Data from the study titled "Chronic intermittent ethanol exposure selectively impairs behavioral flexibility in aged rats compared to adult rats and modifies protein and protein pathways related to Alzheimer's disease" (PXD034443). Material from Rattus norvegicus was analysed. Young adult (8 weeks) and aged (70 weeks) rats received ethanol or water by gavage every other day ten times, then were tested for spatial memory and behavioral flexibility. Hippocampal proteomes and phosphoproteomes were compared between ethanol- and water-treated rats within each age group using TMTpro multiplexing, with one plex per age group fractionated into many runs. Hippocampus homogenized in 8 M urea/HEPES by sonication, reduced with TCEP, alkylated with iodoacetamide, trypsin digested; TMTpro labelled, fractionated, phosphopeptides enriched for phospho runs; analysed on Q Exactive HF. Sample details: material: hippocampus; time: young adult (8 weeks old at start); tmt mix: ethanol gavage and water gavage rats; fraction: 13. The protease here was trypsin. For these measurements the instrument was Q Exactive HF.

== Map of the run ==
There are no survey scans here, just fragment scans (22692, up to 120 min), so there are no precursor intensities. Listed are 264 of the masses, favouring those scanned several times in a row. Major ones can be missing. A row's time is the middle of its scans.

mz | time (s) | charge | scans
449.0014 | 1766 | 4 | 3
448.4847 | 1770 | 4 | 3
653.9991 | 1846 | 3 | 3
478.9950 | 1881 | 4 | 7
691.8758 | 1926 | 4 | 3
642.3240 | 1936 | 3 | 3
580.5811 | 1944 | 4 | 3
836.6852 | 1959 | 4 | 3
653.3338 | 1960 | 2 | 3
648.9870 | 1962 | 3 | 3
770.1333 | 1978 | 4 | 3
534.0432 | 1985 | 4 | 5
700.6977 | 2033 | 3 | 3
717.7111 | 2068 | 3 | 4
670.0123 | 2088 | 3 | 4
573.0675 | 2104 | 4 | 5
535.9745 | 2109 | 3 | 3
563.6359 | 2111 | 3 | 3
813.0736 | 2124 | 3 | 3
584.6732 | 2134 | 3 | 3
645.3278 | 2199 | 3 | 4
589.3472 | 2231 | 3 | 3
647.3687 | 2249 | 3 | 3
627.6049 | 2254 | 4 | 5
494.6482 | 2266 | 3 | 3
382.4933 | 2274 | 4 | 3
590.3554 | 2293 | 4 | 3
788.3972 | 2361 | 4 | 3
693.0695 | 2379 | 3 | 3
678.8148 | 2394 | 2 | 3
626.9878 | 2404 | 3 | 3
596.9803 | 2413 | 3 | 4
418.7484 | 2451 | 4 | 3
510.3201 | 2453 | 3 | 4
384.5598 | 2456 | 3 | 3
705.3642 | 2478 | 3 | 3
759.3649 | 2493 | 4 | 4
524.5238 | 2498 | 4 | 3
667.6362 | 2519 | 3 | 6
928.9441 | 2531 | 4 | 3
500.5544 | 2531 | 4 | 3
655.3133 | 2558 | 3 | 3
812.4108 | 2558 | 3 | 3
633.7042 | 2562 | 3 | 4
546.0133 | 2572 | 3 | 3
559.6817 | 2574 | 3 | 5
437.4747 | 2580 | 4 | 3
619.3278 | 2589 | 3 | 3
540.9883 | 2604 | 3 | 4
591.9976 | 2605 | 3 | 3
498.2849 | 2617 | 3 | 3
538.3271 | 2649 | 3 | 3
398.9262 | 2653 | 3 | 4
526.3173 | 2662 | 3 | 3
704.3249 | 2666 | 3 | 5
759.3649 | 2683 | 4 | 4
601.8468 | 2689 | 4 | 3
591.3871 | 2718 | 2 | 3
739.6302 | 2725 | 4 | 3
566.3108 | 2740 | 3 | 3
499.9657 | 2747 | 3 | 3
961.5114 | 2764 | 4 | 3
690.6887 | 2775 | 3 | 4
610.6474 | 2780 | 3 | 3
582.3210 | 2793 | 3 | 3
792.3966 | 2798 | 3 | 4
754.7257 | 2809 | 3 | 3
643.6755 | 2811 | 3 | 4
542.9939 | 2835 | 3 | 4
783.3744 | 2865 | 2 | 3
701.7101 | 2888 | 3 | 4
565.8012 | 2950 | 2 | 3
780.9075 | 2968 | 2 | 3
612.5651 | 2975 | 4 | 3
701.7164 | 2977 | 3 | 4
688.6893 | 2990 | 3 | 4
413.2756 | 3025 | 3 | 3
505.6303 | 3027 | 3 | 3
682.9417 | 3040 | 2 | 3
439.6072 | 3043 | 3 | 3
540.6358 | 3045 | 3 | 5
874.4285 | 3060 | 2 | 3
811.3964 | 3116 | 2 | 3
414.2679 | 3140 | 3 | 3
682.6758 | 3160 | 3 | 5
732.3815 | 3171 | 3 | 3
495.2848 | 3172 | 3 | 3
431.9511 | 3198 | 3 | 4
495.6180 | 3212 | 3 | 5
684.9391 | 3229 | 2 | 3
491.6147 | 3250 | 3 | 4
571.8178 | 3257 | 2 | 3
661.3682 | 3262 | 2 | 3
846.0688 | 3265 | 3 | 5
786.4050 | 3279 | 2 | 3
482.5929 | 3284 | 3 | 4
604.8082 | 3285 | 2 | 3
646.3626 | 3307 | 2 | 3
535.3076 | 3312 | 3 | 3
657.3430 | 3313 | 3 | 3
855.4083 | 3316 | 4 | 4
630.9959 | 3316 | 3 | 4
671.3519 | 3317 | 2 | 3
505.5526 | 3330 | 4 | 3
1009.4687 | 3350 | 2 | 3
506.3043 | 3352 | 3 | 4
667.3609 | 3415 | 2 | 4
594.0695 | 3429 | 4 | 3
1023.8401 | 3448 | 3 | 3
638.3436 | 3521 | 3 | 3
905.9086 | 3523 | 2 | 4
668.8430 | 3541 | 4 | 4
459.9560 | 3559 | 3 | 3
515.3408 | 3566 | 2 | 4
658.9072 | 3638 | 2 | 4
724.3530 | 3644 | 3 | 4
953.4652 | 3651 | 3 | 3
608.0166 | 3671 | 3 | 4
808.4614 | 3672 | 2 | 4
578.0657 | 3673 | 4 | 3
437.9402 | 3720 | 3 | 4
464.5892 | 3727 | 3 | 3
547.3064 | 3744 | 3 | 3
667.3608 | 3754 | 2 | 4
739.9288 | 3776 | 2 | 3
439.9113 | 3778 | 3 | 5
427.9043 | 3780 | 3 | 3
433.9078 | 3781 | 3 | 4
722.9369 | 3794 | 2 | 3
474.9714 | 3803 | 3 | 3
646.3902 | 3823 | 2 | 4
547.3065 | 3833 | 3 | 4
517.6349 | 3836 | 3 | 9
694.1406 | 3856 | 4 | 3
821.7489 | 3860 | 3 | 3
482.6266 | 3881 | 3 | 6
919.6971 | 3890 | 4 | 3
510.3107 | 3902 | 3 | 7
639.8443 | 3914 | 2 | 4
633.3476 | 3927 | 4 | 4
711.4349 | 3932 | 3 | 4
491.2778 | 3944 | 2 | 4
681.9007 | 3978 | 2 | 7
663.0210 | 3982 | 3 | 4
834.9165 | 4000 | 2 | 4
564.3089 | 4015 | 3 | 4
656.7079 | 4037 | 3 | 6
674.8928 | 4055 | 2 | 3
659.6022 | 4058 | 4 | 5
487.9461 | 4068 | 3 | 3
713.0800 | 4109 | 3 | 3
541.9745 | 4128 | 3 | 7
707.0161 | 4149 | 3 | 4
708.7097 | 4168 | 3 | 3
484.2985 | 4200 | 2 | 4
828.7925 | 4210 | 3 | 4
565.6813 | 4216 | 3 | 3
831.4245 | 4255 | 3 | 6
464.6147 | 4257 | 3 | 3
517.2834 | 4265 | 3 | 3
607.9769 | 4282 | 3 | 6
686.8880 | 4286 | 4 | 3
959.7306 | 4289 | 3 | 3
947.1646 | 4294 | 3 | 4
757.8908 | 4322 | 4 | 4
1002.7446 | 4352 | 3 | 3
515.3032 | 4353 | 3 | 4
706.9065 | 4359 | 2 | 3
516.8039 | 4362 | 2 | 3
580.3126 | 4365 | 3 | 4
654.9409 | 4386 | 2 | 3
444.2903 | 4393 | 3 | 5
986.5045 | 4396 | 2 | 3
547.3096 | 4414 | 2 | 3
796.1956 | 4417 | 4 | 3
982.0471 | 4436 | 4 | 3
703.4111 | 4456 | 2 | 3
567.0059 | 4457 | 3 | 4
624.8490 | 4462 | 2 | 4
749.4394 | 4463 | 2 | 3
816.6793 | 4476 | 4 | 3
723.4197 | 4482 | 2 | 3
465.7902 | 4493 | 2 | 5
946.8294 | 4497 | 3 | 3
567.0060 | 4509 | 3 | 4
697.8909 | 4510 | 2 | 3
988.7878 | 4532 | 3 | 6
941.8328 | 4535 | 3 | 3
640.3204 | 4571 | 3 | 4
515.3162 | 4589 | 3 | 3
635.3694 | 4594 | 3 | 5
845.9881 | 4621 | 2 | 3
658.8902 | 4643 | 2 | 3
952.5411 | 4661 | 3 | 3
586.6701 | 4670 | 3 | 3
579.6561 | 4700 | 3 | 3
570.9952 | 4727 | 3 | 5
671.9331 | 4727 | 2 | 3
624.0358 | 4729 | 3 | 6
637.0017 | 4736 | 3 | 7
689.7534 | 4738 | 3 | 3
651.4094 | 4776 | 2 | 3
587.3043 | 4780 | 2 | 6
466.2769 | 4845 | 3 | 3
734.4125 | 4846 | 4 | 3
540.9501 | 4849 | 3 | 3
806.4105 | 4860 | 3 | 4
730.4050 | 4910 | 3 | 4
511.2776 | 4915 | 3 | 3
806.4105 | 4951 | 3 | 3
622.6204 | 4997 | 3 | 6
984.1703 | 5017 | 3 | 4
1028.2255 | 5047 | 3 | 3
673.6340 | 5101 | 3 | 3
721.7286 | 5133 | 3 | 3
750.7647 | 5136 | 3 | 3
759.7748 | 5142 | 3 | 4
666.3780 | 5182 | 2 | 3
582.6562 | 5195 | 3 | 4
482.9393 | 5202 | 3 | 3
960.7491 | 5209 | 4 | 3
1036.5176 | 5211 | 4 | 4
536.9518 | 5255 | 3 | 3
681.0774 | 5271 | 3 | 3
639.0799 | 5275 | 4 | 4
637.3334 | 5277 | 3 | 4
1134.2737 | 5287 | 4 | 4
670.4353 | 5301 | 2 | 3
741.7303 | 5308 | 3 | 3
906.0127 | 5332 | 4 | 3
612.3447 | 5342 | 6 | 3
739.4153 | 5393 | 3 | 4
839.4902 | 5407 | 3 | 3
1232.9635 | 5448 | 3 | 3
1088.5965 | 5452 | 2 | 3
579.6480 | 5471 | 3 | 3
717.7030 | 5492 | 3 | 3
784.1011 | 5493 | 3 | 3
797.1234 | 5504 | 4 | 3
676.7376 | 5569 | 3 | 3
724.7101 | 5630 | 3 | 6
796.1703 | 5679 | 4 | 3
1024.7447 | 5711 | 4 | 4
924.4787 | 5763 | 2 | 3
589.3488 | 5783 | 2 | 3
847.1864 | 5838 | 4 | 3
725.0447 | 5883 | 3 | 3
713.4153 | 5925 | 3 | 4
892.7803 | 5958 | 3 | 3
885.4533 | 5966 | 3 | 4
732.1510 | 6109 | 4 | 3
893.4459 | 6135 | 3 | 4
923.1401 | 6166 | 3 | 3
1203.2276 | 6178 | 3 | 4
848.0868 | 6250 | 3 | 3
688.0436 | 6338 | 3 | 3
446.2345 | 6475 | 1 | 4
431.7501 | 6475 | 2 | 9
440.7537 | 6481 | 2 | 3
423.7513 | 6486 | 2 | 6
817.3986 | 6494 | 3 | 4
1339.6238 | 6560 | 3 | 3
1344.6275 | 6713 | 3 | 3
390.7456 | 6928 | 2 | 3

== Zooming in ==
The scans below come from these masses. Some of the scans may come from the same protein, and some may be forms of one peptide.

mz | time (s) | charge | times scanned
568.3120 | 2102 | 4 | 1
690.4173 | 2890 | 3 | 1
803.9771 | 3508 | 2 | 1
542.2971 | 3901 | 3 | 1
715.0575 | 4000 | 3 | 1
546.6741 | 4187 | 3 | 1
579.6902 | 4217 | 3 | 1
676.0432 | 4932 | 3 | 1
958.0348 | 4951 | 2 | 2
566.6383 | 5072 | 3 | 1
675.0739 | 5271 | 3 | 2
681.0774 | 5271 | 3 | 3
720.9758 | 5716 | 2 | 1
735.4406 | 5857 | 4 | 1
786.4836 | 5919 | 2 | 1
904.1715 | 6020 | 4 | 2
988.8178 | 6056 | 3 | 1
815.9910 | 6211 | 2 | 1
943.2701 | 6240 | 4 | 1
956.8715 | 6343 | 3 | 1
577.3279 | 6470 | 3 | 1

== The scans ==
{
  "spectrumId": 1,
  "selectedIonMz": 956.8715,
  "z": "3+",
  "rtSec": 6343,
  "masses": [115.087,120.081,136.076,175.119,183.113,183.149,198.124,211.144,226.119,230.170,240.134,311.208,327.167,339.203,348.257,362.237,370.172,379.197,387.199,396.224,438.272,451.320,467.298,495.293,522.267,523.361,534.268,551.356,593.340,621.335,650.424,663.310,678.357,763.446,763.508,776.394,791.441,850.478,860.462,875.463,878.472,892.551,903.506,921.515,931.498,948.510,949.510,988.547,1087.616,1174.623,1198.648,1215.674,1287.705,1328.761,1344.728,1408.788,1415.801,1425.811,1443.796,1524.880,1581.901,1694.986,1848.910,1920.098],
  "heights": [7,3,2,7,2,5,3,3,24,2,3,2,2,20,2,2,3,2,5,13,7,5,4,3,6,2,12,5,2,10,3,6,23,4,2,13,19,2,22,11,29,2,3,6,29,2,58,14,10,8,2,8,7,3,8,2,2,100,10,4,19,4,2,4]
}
Annotation: 175.12 -> y1, 387.20 -> y3, 534.27 -> y4, 663.31 -> y5, 776.39 -> y6, 875.46 -> y7, 988.55 -> y8, 1087.62 -> y9, 1215.67 -> y10, 1328.76 -> y11, 1425.81 -> y12, 1524.88 -> y13, 1581.90 -> y14, 1694.99 -> y15, 1920.10 -> y17, 362.24 -> b1, 522.27 -> b2, 621.34 -> b3, 678.36 -> b4, 791.44 -> b5, 878.47 -> b6, 949.51 -> b7, 1174.62 -> b9, 1287.71 -> b10, 1344.73 -> b11, 1443.80 -> b12, 370.17 -> y3-NH3, 1198.65 -> y10-NH3, 1408.79 -> y12-NH3, 903.51 -> y16-NH3^2, 860.46 -> b6-H2O, 931.50 -> b7-H2O, 593.34 -> a3, 763.45 -> a5, 850.48 -> a6, 921.52 -> a7, 1415.80 -> a12, 183.15 -> internal PL-CO, 198.12 -> internal PQ-CO, 211.14 -> internal PL, 226.12 -> internal PQ, 339.20 -> internal PQL, 396.22 -> internal PQLG, 438.27 -> internal VPLQ, 495.29 -> internal PQLGV, 551.36 -> internal PLQVL, 650.42 -> internal PLQVLV, 120.08 -> Imm-F
Best match: [TMTpro]-GC[Carbamidomethyl]VGLSAPQLGVPLQVLVLEFPDR [99%]
From: Peptide deformylase (Pdf, F1LVY9)

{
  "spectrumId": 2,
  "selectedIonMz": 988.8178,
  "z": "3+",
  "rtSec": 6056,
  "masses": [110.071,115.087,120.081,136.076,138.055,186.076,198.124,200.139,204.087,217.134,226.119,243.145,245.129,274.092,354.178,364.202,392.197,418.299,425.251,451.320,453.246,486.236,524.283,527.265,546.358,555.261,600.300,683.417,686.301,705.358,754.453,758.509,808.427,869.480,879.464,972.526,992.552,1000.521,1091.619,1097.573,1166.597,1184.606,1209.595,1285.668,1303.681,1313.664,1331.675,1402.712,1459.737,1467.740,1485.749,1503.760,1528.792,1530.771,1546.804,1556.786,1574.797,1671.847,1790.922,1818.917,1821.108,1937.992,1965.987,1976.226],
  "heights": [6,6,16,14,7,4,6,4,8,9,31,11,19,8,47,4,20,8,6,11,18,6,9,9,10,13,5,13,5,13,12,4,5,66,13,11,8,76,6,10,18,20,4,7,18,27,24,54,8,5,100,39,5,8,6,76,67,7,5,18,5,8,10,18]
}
Annotation: 705.36 -> y6, 418.30 -> b1, 546.36 -> b2, 683.42 -> b3, 754.45 -> b4, 869.48 -> b5, 1000.52 -> b6, 1097.57 -> b7, 1184.61 -> b8, 1331.68 -> b9, 1402.71 -> b10, 1503.76 -> b11, 1574.80 -> b12, 1671.85 -> b13, 1818.92 -> b14, 1965.99 -> b15, 1166.60 -> b8-H2O, 1313.66 -> b9-H2O, 1485.75 -> b11-H2O, 1556.79 -> b12-H2O, 972.53 -> a6, 1303.68 -> a9, 1546.80 -> a12, 1790.92 -> a14, 1937.99 -> a15, 198.12 -> internal PQ-CO, 217.13 -> internal PF-CO, 226.12 -> internal PQ, 245.13 -> internal PF, 354.18 -> internal PQQ, 392.20 -> internal PFF, 453.25 -> internal PQQV, 524.28 -> internal PQQVA, 555.26 -> internal PFFY, 686.30 -> internal PFFYM, 110.07 -> Imm-H, 120.08 -> Imm-F, 136.08 -> Imm-Y
Best match: [TMTpro]-IQHADMPSFATAPFFYMPQQVAY [99%]
From: Tubulin tyrosine ligase like 12 (Ttll12, D4A1Q9)

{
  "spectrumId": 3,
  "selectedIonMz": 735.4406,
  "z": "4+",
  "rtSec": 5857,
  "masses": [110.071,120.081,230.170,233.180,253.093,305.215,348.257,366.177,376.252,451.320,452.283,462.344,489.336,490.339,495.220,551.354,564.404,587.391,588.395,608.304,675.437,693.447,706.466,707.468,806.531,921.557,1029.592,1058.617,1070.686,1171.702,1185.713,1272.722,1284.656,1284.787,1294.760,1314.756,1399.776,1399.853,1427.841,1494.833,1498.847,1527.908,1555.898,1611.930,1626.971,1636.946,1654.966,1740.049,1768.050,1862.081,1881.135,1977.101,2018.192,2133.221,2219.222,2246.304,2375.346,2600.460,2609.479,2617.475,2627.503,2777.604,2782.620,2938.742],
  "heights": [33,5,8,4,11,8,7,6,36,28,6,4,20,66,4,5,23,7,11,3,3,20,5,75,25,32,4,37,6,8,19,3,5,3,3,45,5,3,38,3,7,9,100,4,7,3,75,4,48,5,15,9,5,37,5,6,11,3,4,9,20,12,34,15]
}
Annotation: 451.32 -> y1, 564.40 -> y2, 693.45 -> y3, 806.53 -> y4, 921.56 -> y5, 1058.62 -> y6, 1171.70 -> y7, 1284.79 -> y8, 452.28 -> b1, 551.35 -> b2, 1070.69 -> b4, 1185.71 -> b5, 1314.76 -> b6, 1427.84 -> b7, 1555.90 -> b8, 1654.97 -> b9, 1768.05 -> b10, 1881.14 -> b11, 2018.19 -> b12, 2133.22 -> b13, 2246.30 -> b14, 2375.35 -> b15, 675.44 -> y3-H2O, 1636.95 -> b9-H2O, 1399.85 -> a7, 1527.91 -> a8, 1626.97 -> a9, 1740.05 -> a10, 2938.74 -> precursor, 253.09 -> internal HD, 366.18 -> internal LHD, 495.22 -> internal HDLE, 110.07 -> Imm-H, 120.08 -> Imm-F, 305.22 -> intact tag
Best match: [TMTpro]-FVSK[TMTpro]DELQVLLHDLELK[TMTpro] [99%]
From: Sad1 and UNC84 domain containing 1 (Sun1, A0A8I6A5F2)

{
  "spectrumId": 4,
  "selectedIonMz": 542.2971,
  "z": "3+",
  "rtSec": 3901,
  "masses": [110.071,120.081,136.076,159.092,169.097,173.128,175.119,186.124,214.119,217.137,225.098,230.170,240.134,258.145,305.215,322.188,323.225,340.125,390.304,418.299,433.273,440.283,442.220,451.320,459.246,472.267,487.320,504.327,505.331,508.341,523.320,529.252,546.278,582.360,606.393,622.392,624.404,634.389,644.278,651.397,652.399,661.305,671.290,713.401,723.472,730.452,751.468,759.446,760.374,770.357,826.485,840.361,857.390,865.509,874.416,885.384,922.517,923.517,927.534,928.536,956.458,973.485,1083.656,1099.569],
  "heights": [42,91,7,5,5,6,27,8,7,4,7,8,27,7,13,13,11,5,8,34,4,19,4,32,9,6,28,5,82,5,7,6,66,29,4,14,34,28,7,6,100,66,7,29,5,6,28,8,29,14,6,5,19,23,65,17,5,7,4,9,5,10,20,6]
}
Annotation: 175.12 -> y1, 322.19 -> y2, 459.25 -> y3, 546.28 -> y4, 661.31 -> y5, 760.37 -> y6, 874.42 -> y7, 973.49 -> y8, 418.30 -> b1, 505.33 -> b2, 652.40 -> b3, 751.47 -> b4, 865.51 -> b5, 442.22 -> y3-NH3, 529.25 -> y4-NH3, 644.28 -> y5-NH3, 857.39 -> y7-NH3, 956.46 -> y8-NH3, 487.32 -> b2-H2O, 634.39 -> b3-H2O, 390.30 -> a1, 624.40 -> a3, 723.47 -> a4, 186.12 -> internal VN-CO, 214.12 -> internal VN, 225.10 -> internal SH, 340.13 -> internal DSH, 110.07 -> Imm-H, 120.08 -> Imm-F, 305.22 -> intact tag
Best match: [TMTpro]-LSFVNVDSHFR [99%]
From: Alpha-2-macroglobulin (A2m, P06238)

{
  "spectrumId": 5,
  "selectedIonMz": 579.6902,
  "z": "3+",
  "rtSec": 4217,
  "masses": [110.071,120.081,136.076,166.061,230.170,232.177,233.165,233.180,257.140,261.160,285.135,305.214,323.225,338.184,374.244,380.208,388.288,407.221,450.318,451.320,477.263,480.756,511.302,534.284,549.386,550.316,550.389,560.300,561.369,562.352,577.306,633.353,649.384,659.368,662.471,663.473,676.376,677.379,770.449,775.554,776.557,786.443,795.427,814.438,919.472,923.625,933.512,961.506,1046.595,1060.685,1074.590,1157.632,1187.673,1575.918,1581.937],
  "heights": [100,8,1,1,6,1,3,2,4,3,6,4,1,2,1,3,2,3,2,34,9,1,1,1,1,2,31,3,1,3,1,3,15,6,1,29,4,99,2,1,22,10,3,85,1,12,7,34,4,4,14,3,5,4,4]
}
Annotation: 451.32 -> y1, 550.39 -> y2, 663.47 -> y3, 776.56 -> y4, 923.63 -> y5, 1060.69 -> y6, 477.26 -> b2, 677.38 -> b4, 814.44 -> b5, 961.51 -> b6, 1074.59 -> b7, 1187.67 -> b8, 560.30 -> b3-H2O, 659.37 -> b4-H2O, 550.32 -> a3, 649.38 -> a4, 786.44 -> a5, 933.51 -> a6, 1046.60 -> a7, 233.17 -> internal FL-CO, 257.14 -> internal HF-CO, 261.16 -> internal FL, 285.14 -> internal HF, 338.18 -> internal TVH, 374.24 -> internal FLL, 511.30 -> internal HFLL, 110.07 -> Imm-H, 120.08 -> Imm-F, 305.21 -> intact tag
Best match: [TMTpro]-GDTVHFLLVK[TMTpro] [99%]
From: VPS8 subunit of CORVET complex (Vps8, A0A8I5XWN5)

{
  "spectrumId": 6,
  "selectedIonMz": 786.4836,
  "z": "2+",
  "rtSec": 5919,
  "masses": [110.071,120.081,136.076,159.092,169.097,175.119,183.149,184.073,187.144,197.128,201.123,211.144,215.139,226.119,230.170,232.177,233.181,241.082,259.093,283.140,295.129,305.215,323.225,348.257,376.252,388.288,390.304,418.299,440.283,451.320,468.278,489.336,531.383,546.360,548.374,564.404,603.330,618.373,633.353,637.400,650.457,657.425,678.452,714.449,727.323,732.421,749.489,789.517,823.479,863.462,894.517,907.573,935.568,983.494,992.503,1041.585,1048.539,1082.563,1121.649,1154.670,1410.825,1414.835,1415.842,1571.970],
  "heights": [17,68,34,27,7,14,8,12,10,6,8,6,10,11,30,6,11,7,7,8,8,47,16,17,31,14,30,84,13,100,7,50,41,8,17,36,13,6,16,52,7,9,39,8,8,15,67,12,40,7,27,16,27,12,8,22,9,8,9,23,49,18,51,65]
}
Annotation: 451.32 -> y1, 637.40 -> y2, 823.48 -> y3, 894.52 -> y4, 1041.59 -> y5, 1154.67 -> y6, 418.30 -> b1, 531.38 -> b2, 678.45 -> b3, 749.49 -> b4, 935.57 -> b5, 1121.65 -> b6, 390.30 -> a1, 650.46 -> a3, 907.57 -> a5, 1571.97 -> precursor, 120.08 -> Imm-F, 159.09 -> Imm-W, 305.22 -> intact tag
Best match: [TMTpro]-IIFAWWK[TMTpro] [99%]
From: RUS family member 1 (Rusf1, Q499P8)

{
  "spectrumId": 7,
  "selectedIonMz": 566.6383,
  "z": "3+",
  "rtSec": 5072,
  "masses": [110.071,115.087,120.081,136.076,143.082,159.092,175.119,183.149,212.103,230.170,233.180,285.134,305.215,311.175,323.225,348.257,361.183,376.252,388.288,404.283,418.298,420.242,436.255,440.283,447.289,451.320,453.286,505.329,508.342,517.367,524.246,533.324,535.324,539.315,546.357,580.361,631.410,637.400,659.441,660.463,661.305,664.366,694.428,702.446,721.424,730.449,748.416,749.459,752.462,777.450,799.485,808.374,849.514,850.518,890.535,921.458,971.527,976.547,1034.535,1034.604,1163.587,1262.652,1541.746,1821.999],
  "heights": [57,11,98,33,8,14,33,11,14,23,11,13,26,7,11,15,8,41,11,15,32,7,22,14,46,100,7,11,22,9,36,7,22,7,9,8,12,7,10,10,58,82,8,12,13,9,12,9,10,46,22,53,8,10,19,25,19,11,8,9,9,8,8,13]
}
Annotation: 175.12 -> y1, 361.18 -> y3, 524.25 -> y4, 661.31 -> y5, 808.37 -> y6, 921.46 -> y7, 1034.54 -> y8, 1163.59 -> y9, 1262.65 -> y10, 436.26 -> b1, 535.32 -> b2, 664.37 -> b3, 777.45 -> b4, 890.54 -> b5, 749.46 -> a4, 285.13 -> internal FH, 110.07 -> Imm-H, 120.08 -> Imm-F, 136.08 -> Imm-Y, 305.22 -> intact tag
Best match: [TMTpro]-MVEILFHYADR [99%]
From: VPS8 subunit of CORVET complex (Vps8, A0A8I5XWN5)

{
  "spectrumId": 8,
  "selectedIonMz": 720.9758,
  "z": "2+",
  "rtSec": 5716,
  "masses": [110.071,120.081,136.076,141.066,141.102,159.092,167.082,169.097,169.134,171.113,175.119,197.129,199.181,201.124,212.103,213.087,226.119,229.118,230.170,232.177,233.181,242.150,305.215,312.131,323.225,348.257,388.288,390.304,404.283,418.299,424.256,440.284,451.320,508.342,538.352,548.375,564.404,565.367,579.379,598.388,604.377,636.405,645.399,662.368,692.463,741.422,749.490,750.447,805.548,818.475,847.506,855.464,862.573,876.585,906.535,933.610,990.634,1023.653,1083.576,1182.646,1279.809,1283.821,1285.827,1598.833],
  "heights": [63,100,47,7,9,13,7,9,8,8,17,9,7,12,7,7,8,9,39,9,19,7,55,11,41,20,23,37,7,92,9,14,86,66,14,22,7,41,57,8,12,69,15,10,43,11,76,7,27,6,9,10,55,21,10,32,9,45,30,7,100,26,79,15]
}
Annotation: 451.32 -> y1, 508.34 -> y2, 579.38 -> y3, 692.46 -> y4, 805.55 -> y5, 876.59 -> y6, 1023.65 -> y7, 418.30 -> b1, 565.37 -> b2, 636.41 -> b3, 749.49 -> b4, 862.57 -> b5, 933.61 -> b6, 990.63 -> b7, 390.30 -> a1, 242.15 -> internal LAG, 120.08 -> Imm-F, 305.22 -> intact tag
Best match: [TMTpro]-IFALLAGK[TMTpro] [90%]

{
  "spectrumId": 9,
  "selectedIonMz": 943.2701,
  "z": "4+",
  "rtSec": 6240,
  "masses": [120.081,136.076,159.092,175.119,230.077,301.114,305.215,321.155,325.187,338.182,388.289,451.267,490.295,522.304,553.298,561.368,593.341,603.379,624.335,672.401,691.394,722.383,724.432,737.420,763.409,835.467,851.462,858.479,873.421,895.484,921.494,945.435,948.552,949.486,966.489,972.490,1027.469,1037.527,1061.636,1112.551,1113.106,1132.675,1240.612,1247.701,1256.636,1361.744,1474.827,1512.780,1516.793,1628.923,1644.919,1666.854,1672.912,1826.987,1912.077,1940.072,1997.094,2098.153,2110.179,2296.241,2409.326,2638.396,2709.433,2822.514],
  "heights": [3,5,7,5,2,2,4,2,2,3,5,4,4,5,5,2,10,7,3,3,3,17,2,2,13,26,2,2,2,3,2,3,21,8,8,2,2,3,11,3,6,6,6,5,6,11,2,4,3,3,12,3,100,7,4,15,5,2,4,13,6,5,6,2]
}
Annotation: 175.12 -> y1, 338.18 -> y2, 451.27 -> y3, 522.30 -> y4, 593.34 -> y5, 722.38 -> y6, 835.47 -> y7, 948.55 -> y8, 1061.64 -> y9, 1132.68 -> y10, 1247.70 -> y11, 1361.74 -> y12, 1474.83 -> y13, 2098.15 -> y20, 490.30 -> b2, 603.38 -> b3, 763.41 -> b4, 949.49 -> b5, 1112.55 -> b6, 1240.61 -> b7, 1672.91 -> b8, 1826.99 -> b10, 1940.07 -> b11, 1997.09 -> b12, 2110.18 -> b13, 1113.11 -> b14^2, 2296.24 -> b15, 2409.33 -> b16, 2638.40 -> b18, 2709.43 -> b19, 2822.51 -> b20, 321.16 -> y2-NH3, 921.49 -> a5, 1644.92 -> a8, 1912.08 -> a11, 230.08 -> internal ND, 301.11 -> internal NDA, 325.19 -> internal PGIG, 553.30 -> internal PGIGLD, 561.37 -> internal QK[TMTpro], 724.43 -> internal YQK[TMTpro], 136.08 -> Imm-Y, 159.09 -> Imm-W, 305.22 -> intact tag
Best match: [TMTpro]-GQIC[Carbamidomethyl]WYQK[TMTpro]PGIGLDAINDALLLEAAIYR [99%]
From: Farnesyl pyrophosphate synthase (Fdps, P05369)

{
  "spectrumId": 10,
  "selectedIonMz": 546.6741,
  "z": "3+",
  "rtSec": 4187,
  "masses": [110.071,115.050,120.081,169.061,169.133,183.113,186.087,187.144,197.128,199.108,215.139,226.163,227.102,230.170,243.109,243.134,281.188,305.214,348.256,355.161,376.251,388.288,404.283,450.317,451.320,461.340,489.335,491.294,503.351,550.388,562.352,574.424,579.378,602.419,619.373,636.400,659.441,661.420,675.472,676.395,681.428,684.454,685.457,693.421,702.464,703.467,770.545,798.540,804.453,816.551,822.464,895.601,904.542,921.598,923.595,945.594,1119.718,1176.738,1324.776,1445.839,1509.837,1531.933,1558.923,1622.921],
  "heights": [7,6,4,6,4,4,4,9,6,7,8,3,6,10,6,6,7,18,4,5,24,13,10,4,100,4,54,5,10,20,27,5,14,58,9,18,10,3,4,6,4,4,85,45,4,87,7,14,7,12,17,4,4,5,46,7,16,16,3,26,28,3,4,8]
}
Annotation: 451.32 -> y1, 226.16 -> y1^2, 579.38 -> y2, 636.40 -> y3, 693.42 -> y4, 822.46 -> y5, 376.25 -> b1, 489.34 -> b2, 602.42 -> b3, 703.47 -> b4, 816.55 -> b5, 945.59 -> b6, 562.35 -> y2-NH3, 619.37 -> y3-NH3, 676.40 -> y4-NH3, 804.45 -> y5-H2O, 685.46 -> b4-H2O, 798.54 -> b5-H2O, 348.26 -> a1, 461.34 -> a2, 574.42 -> a3, 675.47 -> a4, 115.05 -> internal GG, 186.09 -> internal GQ, 187.14 -> internal LT-CO, 197.13 -> internal LT-H2O, 215.14 -> internal LT, 243.11 -> internal GGQ, 243.13 -> internal LE, 305.21 -> intact tag
Best match: [TMTpro]-ALLTLEGGQK[TMTpro] [99%]
From: FAM20 C-terminal domain-containing protein (Fam20b, A6ID16)

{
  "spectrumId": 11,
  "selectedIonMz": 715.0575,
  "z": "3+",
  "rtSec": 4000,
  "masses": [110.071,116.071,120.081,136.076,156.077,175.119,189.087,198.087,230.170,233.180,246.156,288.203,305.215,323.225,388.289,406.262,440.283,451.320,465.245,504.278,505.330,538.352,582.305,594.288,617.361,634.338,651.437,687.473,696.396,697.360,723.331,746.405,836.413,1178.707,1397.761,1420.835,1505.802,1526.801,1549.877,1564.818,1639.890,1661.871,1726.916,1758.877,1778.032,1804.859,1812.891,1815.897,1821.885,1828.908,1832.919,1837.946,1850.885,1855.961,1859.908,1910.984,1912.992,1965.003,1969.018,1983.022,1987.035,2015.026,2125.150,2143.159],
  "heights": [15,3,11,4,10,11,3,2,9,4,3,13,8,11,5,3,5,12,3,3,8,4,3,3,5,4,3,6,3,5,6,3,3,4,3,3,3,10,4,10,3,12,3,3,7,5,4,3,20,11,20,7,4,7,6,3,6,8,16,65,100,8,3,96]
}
Annotation: 175.12 -> y1, 288.20 -> y2, 504.28 -> y4, 617.36 -> y5, 746.41 -> y6, 1178.71 -> y7, 1420.84 -> y9, 1549.88 -> y10, 465.25 -> b1, 594.29 -> b2, 723.33 -> b3, 836.41 -> b4, 1397.76 -> b6, 1526.80 -> b7, 1639.89 -> b8, 1726.92 -> b9, 1855.96 -> b10, 1837.95 -> b10-H2O, 2143.16 -> precursor, 305.22 -> intact tag
Best match: [TMTpro]-C[Carbamidomethyl]EELEK[TMTpro]EISELR [99%]
From: Protein Hook homolog 3 (Hook3, A0A8I5ZWS4)

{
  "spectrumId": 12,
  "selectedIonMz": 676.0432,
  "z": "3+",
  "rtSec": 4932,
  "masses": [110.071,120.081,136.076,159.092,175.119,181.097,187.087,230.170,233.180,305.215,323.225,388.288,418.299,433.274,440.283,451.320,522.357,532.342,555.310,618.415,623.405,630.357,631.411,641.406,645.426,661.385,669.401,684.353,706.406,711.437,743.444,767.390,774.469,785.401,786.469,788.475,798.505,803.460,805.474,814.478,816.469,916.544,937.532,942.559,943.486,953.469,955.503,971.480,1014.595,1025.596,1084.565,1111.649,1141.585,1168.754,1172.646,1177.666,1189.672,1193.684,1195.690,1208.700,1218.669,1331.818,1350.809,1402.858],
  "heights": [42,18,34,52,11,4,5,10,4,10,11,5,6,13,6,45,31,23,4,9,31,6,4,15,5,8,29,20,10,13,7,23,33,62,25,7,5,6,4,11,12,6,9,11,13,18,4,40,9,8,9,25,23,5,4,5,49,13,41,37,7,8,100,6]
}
Annotation: 451.32 -> y1, 522.36 -> y2, 623.41 -> y3, 786.47 -> y4, 942.56 -> y6, 555.31 -> b2, 684.35 -> b3, 785.40 -> b4, 971.48 -> b5, 1084.57 -> b6, 1141.59 -> b7, 767.39 -> b4-H2O, 953.47 -> b5-H2O, 943.49 -> a5, 136.08 -> Imm-Y, 159.09 -> Imm-W, 305.22 -> intact tag
Best match: [TMTpro]-SYETWIGVYTAK[TMTpro] [99%]
From: Mammalian ependymin-related protein 1 (Epdr1, Q5XII0)

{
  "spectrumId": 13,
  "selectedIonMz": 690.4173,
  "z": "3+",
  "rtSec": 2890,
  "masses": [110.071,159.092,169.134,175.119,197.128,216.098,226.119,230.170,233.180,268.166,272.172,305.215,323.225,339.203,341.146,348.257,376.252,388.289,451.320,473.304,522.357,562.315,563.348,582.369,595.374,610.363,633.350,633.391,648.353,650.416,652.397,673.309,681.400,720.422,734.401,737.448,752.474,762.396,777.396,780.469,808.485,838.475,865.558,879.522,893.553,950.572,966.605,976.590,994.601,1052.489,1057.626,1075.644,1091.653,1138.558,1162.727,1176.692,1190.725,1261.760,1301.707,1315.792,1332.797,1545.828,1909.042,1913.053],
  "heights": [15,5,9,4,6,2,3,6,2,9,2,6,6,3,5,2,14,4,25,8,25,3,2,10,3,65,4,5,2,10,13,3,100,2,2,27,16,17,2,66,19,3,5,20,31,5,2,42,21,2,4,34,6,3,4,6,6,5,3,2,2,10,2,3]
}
Annotation: 451.32 -> y1, 522.36 -> y2, 650.42 -> y3, 737.45 -> y4, 808.49 -> y5, 879.52 -> y6, 1075.64 -> y8, 1176.69 -> y9, 376.25 -> b1, 473.30 -> b2, 610.36 -> b3, 681.40 -> b4, 780.47 -> b5, 893.55 -> b6, 994.60 -> b7, 1091.65 -> b8, 1190.73 -> b9, 1261.76 -> b10, 1332.80 -> b11, 633.39 -> y3-NH3, 720.42 -> y4-NH3, 1057.63 -> y8-H2O, 976.59 -> b7-H2O, 348.26 -> a1, 582.37 -> a3, 752.47 -> a5, 865.56 -> a6, 966.61 -> a7, 1162.73 -> a9, 169.13 -> internal PV-CO, 197.13 -> internal PV, 216.10 -> internal SQ, 268.17 -> internal PVA, 339.20 -> internal PVAA, 110.07 -> Imm-H, 305.22 -> intact tag
Best match: [TMTpro]-APHAVLTPVAASQAK[TMTpro] [99%]
From: Nucleoporin 214 (Nup214, D4ACK1)

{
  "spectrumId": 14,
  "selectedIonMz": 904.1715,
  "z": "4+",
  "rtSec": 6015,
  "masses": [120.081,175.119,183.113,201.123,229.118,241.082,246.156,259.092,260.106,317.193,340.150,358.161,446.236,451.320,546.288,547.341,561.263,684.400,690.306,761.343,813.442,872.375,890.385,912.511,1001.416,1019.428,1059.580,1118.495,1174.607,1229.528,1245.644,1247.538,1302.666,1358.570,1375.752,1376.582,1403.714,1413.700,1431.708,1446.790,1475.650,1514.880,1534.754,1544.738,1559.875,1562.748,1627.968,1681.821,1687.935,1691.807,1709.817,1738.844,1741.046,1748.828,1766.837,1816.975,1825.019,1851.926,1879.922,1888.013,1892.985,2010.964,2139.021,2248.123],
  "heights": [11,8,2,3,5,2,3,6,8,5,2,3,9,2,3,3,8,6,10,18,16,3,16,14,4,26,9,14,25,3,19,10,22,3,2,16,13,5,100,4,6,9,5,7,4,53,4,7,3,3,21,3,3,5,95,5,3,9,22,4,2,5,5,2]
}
Annotation: 175.12 -> y1, 246.16 -> y2, 317.19 -> y3, 446.24 -> y4, 561.26 -> y5, 690.31 -> y6, 761.34 -> y7, 890.39 -> y8, 1019.43 -> y9, 1118.50 -> y10, 1247.54 -> y11, 1376.58 -> y12, 1475.65 -> y13, 547.34 -> b2, 684.40 -> b3, 813.44 -> b4, 912.51 -> b5, 1059.58 -> b6, 1174.61 -> b7, 1245.64 -> b8, 1302.67 -> b9, 1431.71 -> b10, 1562.75 -> b11, 1709.82 -> b12, 1766.84 -> b13, 1879.92 -> b14, 2010.96 -> b15, 2139.02 -> b16, 872.38 -> y8-H2O, 1001.42 -> y9-H2O, 1229.53 -> y11-H2O, 1358.57 -> y12-H2O, 1413.70 -> b10-H2O, 1544.74 -> b11-H2O, 1691.81 -> b12-H2O, 1748.83 -> b13-H2O, 1403.71 -> a10, 1534.75 -> a11, 1681.82 -> a12, 1738.84 -> a13, 1851.93 -> a14, 201.12 -> internal EV-CO, 229.12 -> internal EV, 241.08 -> internal EE-H2O, 259.09 -> internal EE, 260.11 -> internal MQ, 340.15 -> internal VEE-H2O, 358.16 -> internal VEE, 120.08 -> Imm-F
Best match: [TMTpro]-LEHEVFDAGEMFGIMQVEEVEEAEDEAAR [99%]
From: Tubulin tyrosine ligase like 12 (Ttll12, D4A1Q9)

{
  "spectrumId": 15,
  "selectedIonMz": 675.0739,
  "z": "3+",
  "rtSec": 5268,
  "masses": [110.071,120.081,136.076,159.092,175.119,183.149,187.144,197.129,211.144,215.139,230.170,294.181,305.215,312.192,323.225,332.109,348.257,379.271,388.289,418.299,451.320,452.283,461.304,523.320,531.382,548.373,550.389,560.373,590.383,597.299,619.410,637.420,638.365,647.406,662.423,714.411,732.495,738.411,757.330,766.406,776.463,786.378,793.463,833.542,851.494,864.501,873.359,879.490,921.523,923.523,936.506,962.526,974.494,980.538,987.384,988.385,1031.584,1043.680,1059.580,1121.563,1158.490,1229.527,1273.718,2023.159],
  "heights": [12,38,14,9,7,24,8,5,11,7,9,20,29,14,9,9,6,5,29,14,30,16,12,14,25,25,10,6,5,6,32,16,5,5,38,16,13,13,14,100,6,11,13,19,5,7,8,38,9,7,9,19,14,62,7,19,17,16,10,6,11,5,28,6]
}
Annotation: 451.32 -> y1, 550.39 -> y2, 619.41 -> y3, 732.50 -> y4, 833.54 -> y5, 1043.68 -> y7, 452.28 -> b1, 523.32 -> b2, 766.41 -> b4, 879.49 -> b5, 980.54 -> b6, 962.53 -> b6-H2O, 1059.58 -> b7-H2O, 1273.72 -> b9-H2O, 738.41 -> a4, 851.49 -> a5, 183.15 -> internal PI-CO, 187.14 -> internal IT-CO, 197.13 -> internal IT-H2O, 211.14 -> internal PI, 215.14 -> internal IT, 294.18 -> internal ITP-H2O, 312.19 -> internal ITP, 120.08 -> Imm-F, 305.22 -> intact tag
Best match: [TMTpro]-FANEITPITIS[Dehydrated]VK[TMTpro] [70%]; alternatively [TMTpro]-FANEITPIT[Dehydrated]ISVK[TMTpro] [15%]; alternatively another sequence or form [15%]
The fragments leave the site open.
From: Acetyl-CoA acetyltransferase, mitochondrial (Acat1, P17764)

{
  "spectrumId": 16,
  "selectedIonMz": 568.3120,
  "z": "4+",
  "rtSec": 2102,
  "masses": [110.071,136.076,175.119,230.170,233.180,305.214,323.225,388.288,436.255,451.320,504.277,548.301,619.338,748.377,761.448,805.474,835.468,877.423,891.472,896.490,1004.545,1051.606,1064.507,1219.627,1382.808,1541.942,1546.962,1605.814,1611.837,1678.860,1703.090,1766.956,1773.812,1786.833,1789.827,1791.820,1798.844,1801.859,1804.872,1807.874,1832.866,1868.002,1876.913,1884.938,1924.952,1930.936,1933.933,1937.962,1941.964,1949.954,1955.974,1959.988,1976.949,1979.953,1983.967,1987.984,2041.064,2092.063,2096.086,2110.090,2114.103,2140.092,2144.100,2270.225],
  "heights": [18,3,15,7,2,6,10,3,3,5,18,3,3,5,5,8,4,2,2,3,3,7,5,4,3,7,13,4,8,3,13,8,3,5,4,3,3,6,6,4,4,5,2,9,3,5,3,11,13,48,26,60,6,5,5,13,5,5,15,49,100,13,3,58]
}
Annotation: -
Best match: unidentified

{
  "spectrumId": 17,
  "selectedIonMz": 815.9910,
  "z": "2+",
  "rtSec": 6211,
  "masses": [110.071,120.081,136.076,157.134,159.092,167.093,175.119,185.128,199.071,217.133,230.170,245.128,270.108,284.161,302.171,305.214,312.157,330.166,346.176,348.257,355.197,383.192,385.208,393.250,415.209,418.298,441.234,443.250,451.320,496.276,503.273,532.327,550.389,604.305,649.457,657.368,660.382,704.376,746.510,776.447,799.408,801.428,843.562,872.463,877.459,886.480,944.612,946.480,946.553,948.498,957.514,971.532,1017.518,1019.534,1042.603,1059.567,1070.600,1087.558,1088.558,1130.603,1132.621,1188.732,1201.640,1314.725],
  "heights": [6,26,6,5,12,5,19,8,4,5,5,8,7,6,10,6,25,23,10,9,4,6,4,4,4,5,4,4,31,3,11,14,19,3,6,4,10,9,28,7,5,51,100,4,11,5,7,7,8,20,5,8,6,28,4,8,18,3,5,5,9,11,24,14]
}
Annotation: 451.32 -> y1, 550.39 -> y2, 649.46 -> y3, 746.51 -> y4, 843.56 -> y5, 944.61 -> y6, 1188.73 -> y8, 330.17 -> b3, 443.25 -> b4, 199.07 -> b2-H2O, 312.16 -> b3-H2O, 302.17 -> a3, 346.18 -> internal PFT, 393.25 -> internal PPVV, 120.08 -> Imm-F, 305.21 -> intact tag
Best match: [Acetyl]-SSILPFTPPVVK[TMTpro] [99%]
From: Mothers against decapentaplegic homolog 2 (Smad2, O70436)

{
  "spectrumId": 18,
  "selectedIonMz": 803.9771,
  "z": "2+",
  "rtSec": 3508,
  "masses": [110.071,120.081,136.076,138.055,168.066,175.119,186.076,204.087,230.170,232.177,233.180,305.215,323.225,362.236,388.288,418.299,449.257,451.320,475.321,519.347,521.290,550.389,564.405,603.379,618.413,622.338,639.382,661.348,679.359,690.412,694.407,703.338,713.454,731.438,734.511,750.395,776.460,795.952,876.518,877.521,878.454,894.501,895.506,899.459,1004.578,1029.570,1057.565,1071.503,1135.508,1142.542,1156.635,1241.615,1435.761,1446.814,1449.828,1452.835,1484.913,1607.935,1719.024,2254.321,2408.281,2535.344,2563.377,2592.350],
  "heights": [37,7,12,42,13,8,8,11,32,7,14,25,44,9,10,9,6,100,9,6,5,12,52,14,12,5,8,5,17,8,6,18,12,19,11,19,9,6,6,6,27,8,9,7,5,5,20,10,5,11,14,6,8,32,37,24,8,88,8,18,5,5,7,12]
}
Annotation: 451.32 -> y1, 550.39 -> y2, 713.45 -> y3, 876.52 -> y4, 1004.58 -> y5, 362.24 -> b1, 475.32 -> b2, 603.38 -> b3, 731.44 -> b4, 894.50 -> b5, 1057.57 -> b6, 1156.64 -> b7, 1029.57 -> a6, 136.08 -> Imm-Y, 305.22 -> intact tag, 877.52 -> y4 isotope, 895.51 -> b5 isotope
Best match: [TMTpro]-GLQQYYVK[TMTpro] [99%]
From: Spliceosome RNA helicase Ddx39b (Ddx39b, Q63413) (or a close relative)

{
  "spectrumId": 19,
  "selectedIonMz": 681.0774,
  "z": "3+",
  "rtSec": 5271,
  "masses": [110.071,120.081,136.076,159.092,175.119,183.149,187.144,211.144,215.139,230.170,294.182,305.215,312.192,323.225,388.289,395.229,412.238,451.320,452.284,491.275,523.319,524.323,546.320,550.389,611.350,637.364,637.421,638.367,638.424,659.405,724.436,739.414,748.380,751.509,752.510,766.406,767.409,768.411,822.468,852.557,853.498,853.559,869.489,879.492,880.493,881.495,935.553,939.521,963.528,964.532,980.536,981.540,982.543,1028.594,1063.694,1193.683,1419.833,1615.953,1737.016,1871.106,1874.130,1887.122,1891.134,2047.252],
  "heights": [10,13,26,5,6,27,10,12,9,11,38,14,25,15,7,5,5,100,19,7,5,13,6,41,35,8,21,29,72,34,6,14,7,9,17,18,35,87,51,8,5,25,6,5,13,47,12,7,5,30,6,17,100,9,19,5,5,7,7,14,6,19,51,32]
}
Annotation: 451.32 -> y1, 550.39 -> y2, 637.42 -> y3, 452.28 -> b1, 523.32 -> b2, 637.36 -> b3, 766.41 -> b4, 879.49 -> b5, 980.54 -> b6, 294.18 -> internal ITP-H2O, 312.19 -> internal ITP, 120.08 -> Imm-F, 305.22 -> intact tag
Best match: [TMTpro]-FANEITPITISVK[TMTpro] [99%]
From: Acetyl-CoA acetyltransferase, mitochondrial (Acat1, P17764)

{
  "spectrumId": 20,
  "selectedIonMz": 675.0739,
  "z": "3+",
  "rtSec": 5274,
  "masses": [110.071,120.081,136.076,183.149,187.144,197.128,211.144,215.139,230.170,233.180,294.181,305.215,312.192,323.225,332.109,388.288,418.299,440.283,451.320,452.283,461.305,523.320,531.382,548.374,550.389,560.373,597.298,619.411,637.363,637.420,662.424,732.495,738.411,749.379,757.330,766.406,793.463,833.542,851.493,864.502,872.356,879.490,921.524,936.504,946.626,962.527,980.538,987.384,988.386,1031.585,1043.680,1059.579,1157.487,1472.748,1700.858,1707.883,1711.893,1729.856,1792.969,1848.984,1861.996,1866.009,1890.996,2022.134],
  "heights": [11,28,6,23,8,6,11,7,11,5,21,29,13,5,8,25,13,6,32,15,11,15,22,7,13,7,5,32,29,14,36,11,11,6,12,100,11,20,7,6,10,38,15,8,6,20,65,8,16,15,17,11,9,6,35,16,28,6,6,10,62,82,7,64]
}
Annotation: 451.32 -> y1, 550.39 -> y2, 619.41 -> y3, 732.50 -> y4, 833.54 -> y5, 946.63 -> y6, 1043.68 -> y7, 452.28 -> b1, 523.32 -> b2, 637.36 -> b3, 766.41 -> b4, 879.49 -> b5, 980.54 -> b6, 749.38 -> b4-NH3, 962.53 -> b6-H2O, 1059.58 -> b7-H2O, 738.41 -> a4, 851.49 -> a5, 294.18 -> internal ITP-H2O, 312.19 -> internal ITP, 120.08 -> Imm-F, 305.22 -> intact tag
Best match: [TMTpro]-FANEITPITIS[Dehydrated]VK[TMTpro] [45%]; alternatively [TMTpro]-FANEITPIT[Dehydrated]ISVK[TMTpro] [35%]; alternatively another sequence or form [20%]
The fragments leave the site open.
From: Acetyl-CoA acetyltransferase, mitochondrial (Acat1, P17764)

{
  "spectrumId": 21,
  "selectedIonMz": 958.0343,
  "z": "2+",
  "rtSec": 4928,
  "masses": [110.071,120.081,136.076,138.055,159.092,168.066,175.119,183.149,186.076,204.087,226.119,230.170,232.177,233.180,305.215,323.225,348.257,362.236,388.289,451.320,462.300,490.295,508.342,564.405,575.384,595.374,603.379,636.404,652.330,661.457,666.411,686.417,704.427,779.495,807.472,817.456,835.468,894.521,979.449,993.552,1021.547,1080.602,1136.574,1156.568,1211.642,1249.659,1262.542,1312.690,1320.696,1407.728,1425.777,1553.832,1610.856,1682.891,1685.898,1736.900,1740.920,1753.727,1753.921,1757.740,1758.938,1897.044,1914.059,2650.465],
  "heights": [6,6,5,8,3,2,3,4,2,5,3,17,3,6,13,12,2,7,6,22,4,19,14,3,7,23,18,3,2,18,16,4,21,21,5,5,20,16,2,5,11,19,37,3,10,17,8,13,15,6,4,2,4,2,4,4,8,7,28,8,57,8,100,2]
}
Annotation: 451.32 -> y1, 508.34 -> y2, 595.37 -> y3, 666.41 -> y4, 779.50 -> y5, 894.52 -> y6, 1080.60 -> y7, 1211.64 -> y8, 1312.69 -> y9, 1425.78 -> y10, 1553.83 -> y11, 362.24 -> b1, 490.30 -> b2, 603.38 -> b3, 704.43 -> b4, 835.47 -> b5, 1021.55 -> b6, 1136.57 -> b7, 1249.66 -> b8, 1320.70 -> b9, 1407.73 -> b10, 686.42 -> b4-H2O, 817.46 -> b5-H2O, 462.30 -> a2, 575.38 -> a3, 807.47 -> a5, 993.55 -> a6, 159.09 -> Imm-W, 305.22 -> intact tag
Best match: [TMTpro]-GQITMWDLASGK[TMTpro] [99%]
From: VPS8 subunit of CORVET complex (Vps8, A0A8I5XWN5)

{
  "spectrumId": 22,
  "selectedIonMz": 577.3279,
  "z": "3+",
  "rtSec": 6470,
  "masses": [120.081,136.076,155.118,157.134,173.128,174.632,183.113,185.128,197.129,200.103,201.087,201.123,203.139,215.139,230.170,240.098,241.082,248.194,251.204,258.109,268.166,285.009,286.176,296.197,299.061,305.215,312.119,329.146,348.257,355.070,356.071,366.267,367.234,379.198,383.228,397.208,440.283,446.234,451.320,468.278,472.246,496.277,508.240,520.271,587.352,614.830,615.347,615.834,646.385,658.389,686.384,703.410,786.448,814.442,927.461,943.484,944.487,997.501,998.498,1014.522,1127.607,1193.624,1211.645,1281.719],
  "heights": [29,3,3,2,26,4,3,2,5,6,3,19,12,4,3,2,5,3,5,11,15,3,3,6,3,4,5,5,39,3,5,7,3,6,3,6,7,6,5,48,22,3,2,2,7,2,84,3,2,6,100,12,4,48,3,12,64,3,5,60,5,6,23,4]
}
Annotation: 203.14 -> y2, 468.28 -> b1, 615.35 -> b2, 686.38 -> b3, 814.44 -> b4, 943.48 -> b5, 1014.52 -> b6, 1127.61 -> b7, 185.13 -> y2-H2O, 997.50 -> b6-NH3, 440.28 -> a1, 587.35 -> a2, 658.39 -> a3, 786.45 -> a4, 173.13 -> internal TV-CO, 183.11 -> internal TV-H2O, 197.13 -> internal LT-H2O, 200.10 -> internal AQ, 201.09 -> internal EA, 201.12 -> internal TV, 215.14 -> internal LT, 240.10 -> internal QE-H2O, 258.11 -> internal QE, 268.17 -> internal ALT-H2O, 286.18 -> internal ALT, 329.15 -> internal AQE, 120.08 -> Imm-F, 136.08 -> Imm-Y, 305.22 -> intact tag
Best match: [TMTpro]-YFAQEALTVLSLA [99%]
From: a variant or close relative of Protein phosphatase 2 scaffold subunit A alpha (Ppp2r1a, A0ABK0M661)

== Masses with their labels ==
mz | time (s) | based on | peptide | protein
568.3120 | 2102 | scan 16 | not assigned | -
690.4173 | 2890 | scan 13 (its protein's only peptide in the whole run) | [TMTpro]-APHAVLTPVAASQAK[TMTpro] | Nup214 (rests on one peptide)
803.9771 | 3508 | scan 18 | [TMTpro]-GLQQYYVK[TMTpro] | Ddx39b (or a close relative)
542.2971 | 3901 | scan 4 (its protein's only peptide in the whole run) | [TMTpro]-LSFVNVDSHFR | A2m (rests on one peptide)
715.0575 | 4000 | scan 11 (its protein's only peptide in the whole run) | [TMTpro]-C[Carbamidomethyl]EELEK[TMTpro]EISELR | Hook3 (rests on one peptide)
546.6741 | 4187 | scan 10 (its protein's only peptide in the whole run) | [TMTpro]-ALLTLEGGQK[TMTpro] | Fam20b (rests on one peptide)
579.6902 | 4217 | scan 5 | [TMTpro]-GDTVHFLLVK[TMTpro] | Vps8
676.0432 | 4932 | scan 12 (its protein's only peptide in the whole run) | [TMTpro]-SYETWIGVYTAK[TMTpro] | Epdr1 (rests on one peptide)
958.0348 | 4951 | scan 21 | [TMTpro]-GQITMWDLASGK[TMTpro] | Vps8
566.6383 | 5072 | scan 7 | [TMTpro]-MVEILFHYADR | Vps8
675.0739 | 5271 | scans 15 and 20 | [TMTpro]-FANEITPITIS[Dehydrated]VK[TMTpro] (site uncertain) | Acat1
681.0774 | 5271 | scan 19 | [TMTpro]-FANEITPITISVK[TMTpro] | Acat1
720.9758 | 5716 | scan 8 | [TMTpro]-IFALLAGK[TMTpro] | -
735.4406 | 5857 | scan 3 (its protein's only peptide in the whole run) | [TMTpro]-FVSK[TMTpro]DELQVLLHDLELK[TMTpro] | Sun1 (rests on one peptide)
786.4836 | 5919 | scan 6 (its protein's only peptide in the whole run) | [TMTpro]-IIFAWWK[TMTpro] | Rusf1 (rests on one peptide)
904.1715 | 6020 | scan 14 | [TMTpro]-LEHEVFDAGEMFGIMQVEEVEEAEDEAAR | Ttll12
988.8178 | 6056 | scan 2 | [TMTpro]-IQHADMPSFATAPFFYMPQQVAY | Ttll12
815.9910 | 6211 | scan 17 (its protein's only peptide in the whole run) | [Acetyl]-SSILPFTPPVVK[TMTpro] | Smad2 (rests on one peptide)
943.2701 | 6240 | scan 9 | [TMTpro]-GQIC[Carbamidomethyl]WYQK[TMTpro]PGIGLDAINDALLLEAAIYR | Fdps
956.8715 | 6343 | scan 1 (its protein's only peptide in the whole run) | [TMTpro]-GC[Carbamidomethyl]VGLSAPQLGVPLQVLVLEFPDR | Pdf (rests on one peptide)
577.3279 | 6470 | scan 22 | [TMTpro]-YFAQEALTVLSLA | a variant or close relative of Ppp2r1a

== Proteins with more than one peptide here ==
- Scans 2 and 14: 2 peptides of Tubulin tyrosine ligase like 12 (Ttll12, D4A1Q9). These scans cover residues 100-128 and 245-267 of its 688 residues.
- Scans 5, 7 and 21: 3 peptides of VPS8 subunit of CORVET complex (Vps8, A0A8I5XWN5). These scans cover residues 219-230, 372-381 and 547-557 of its 1431 residues.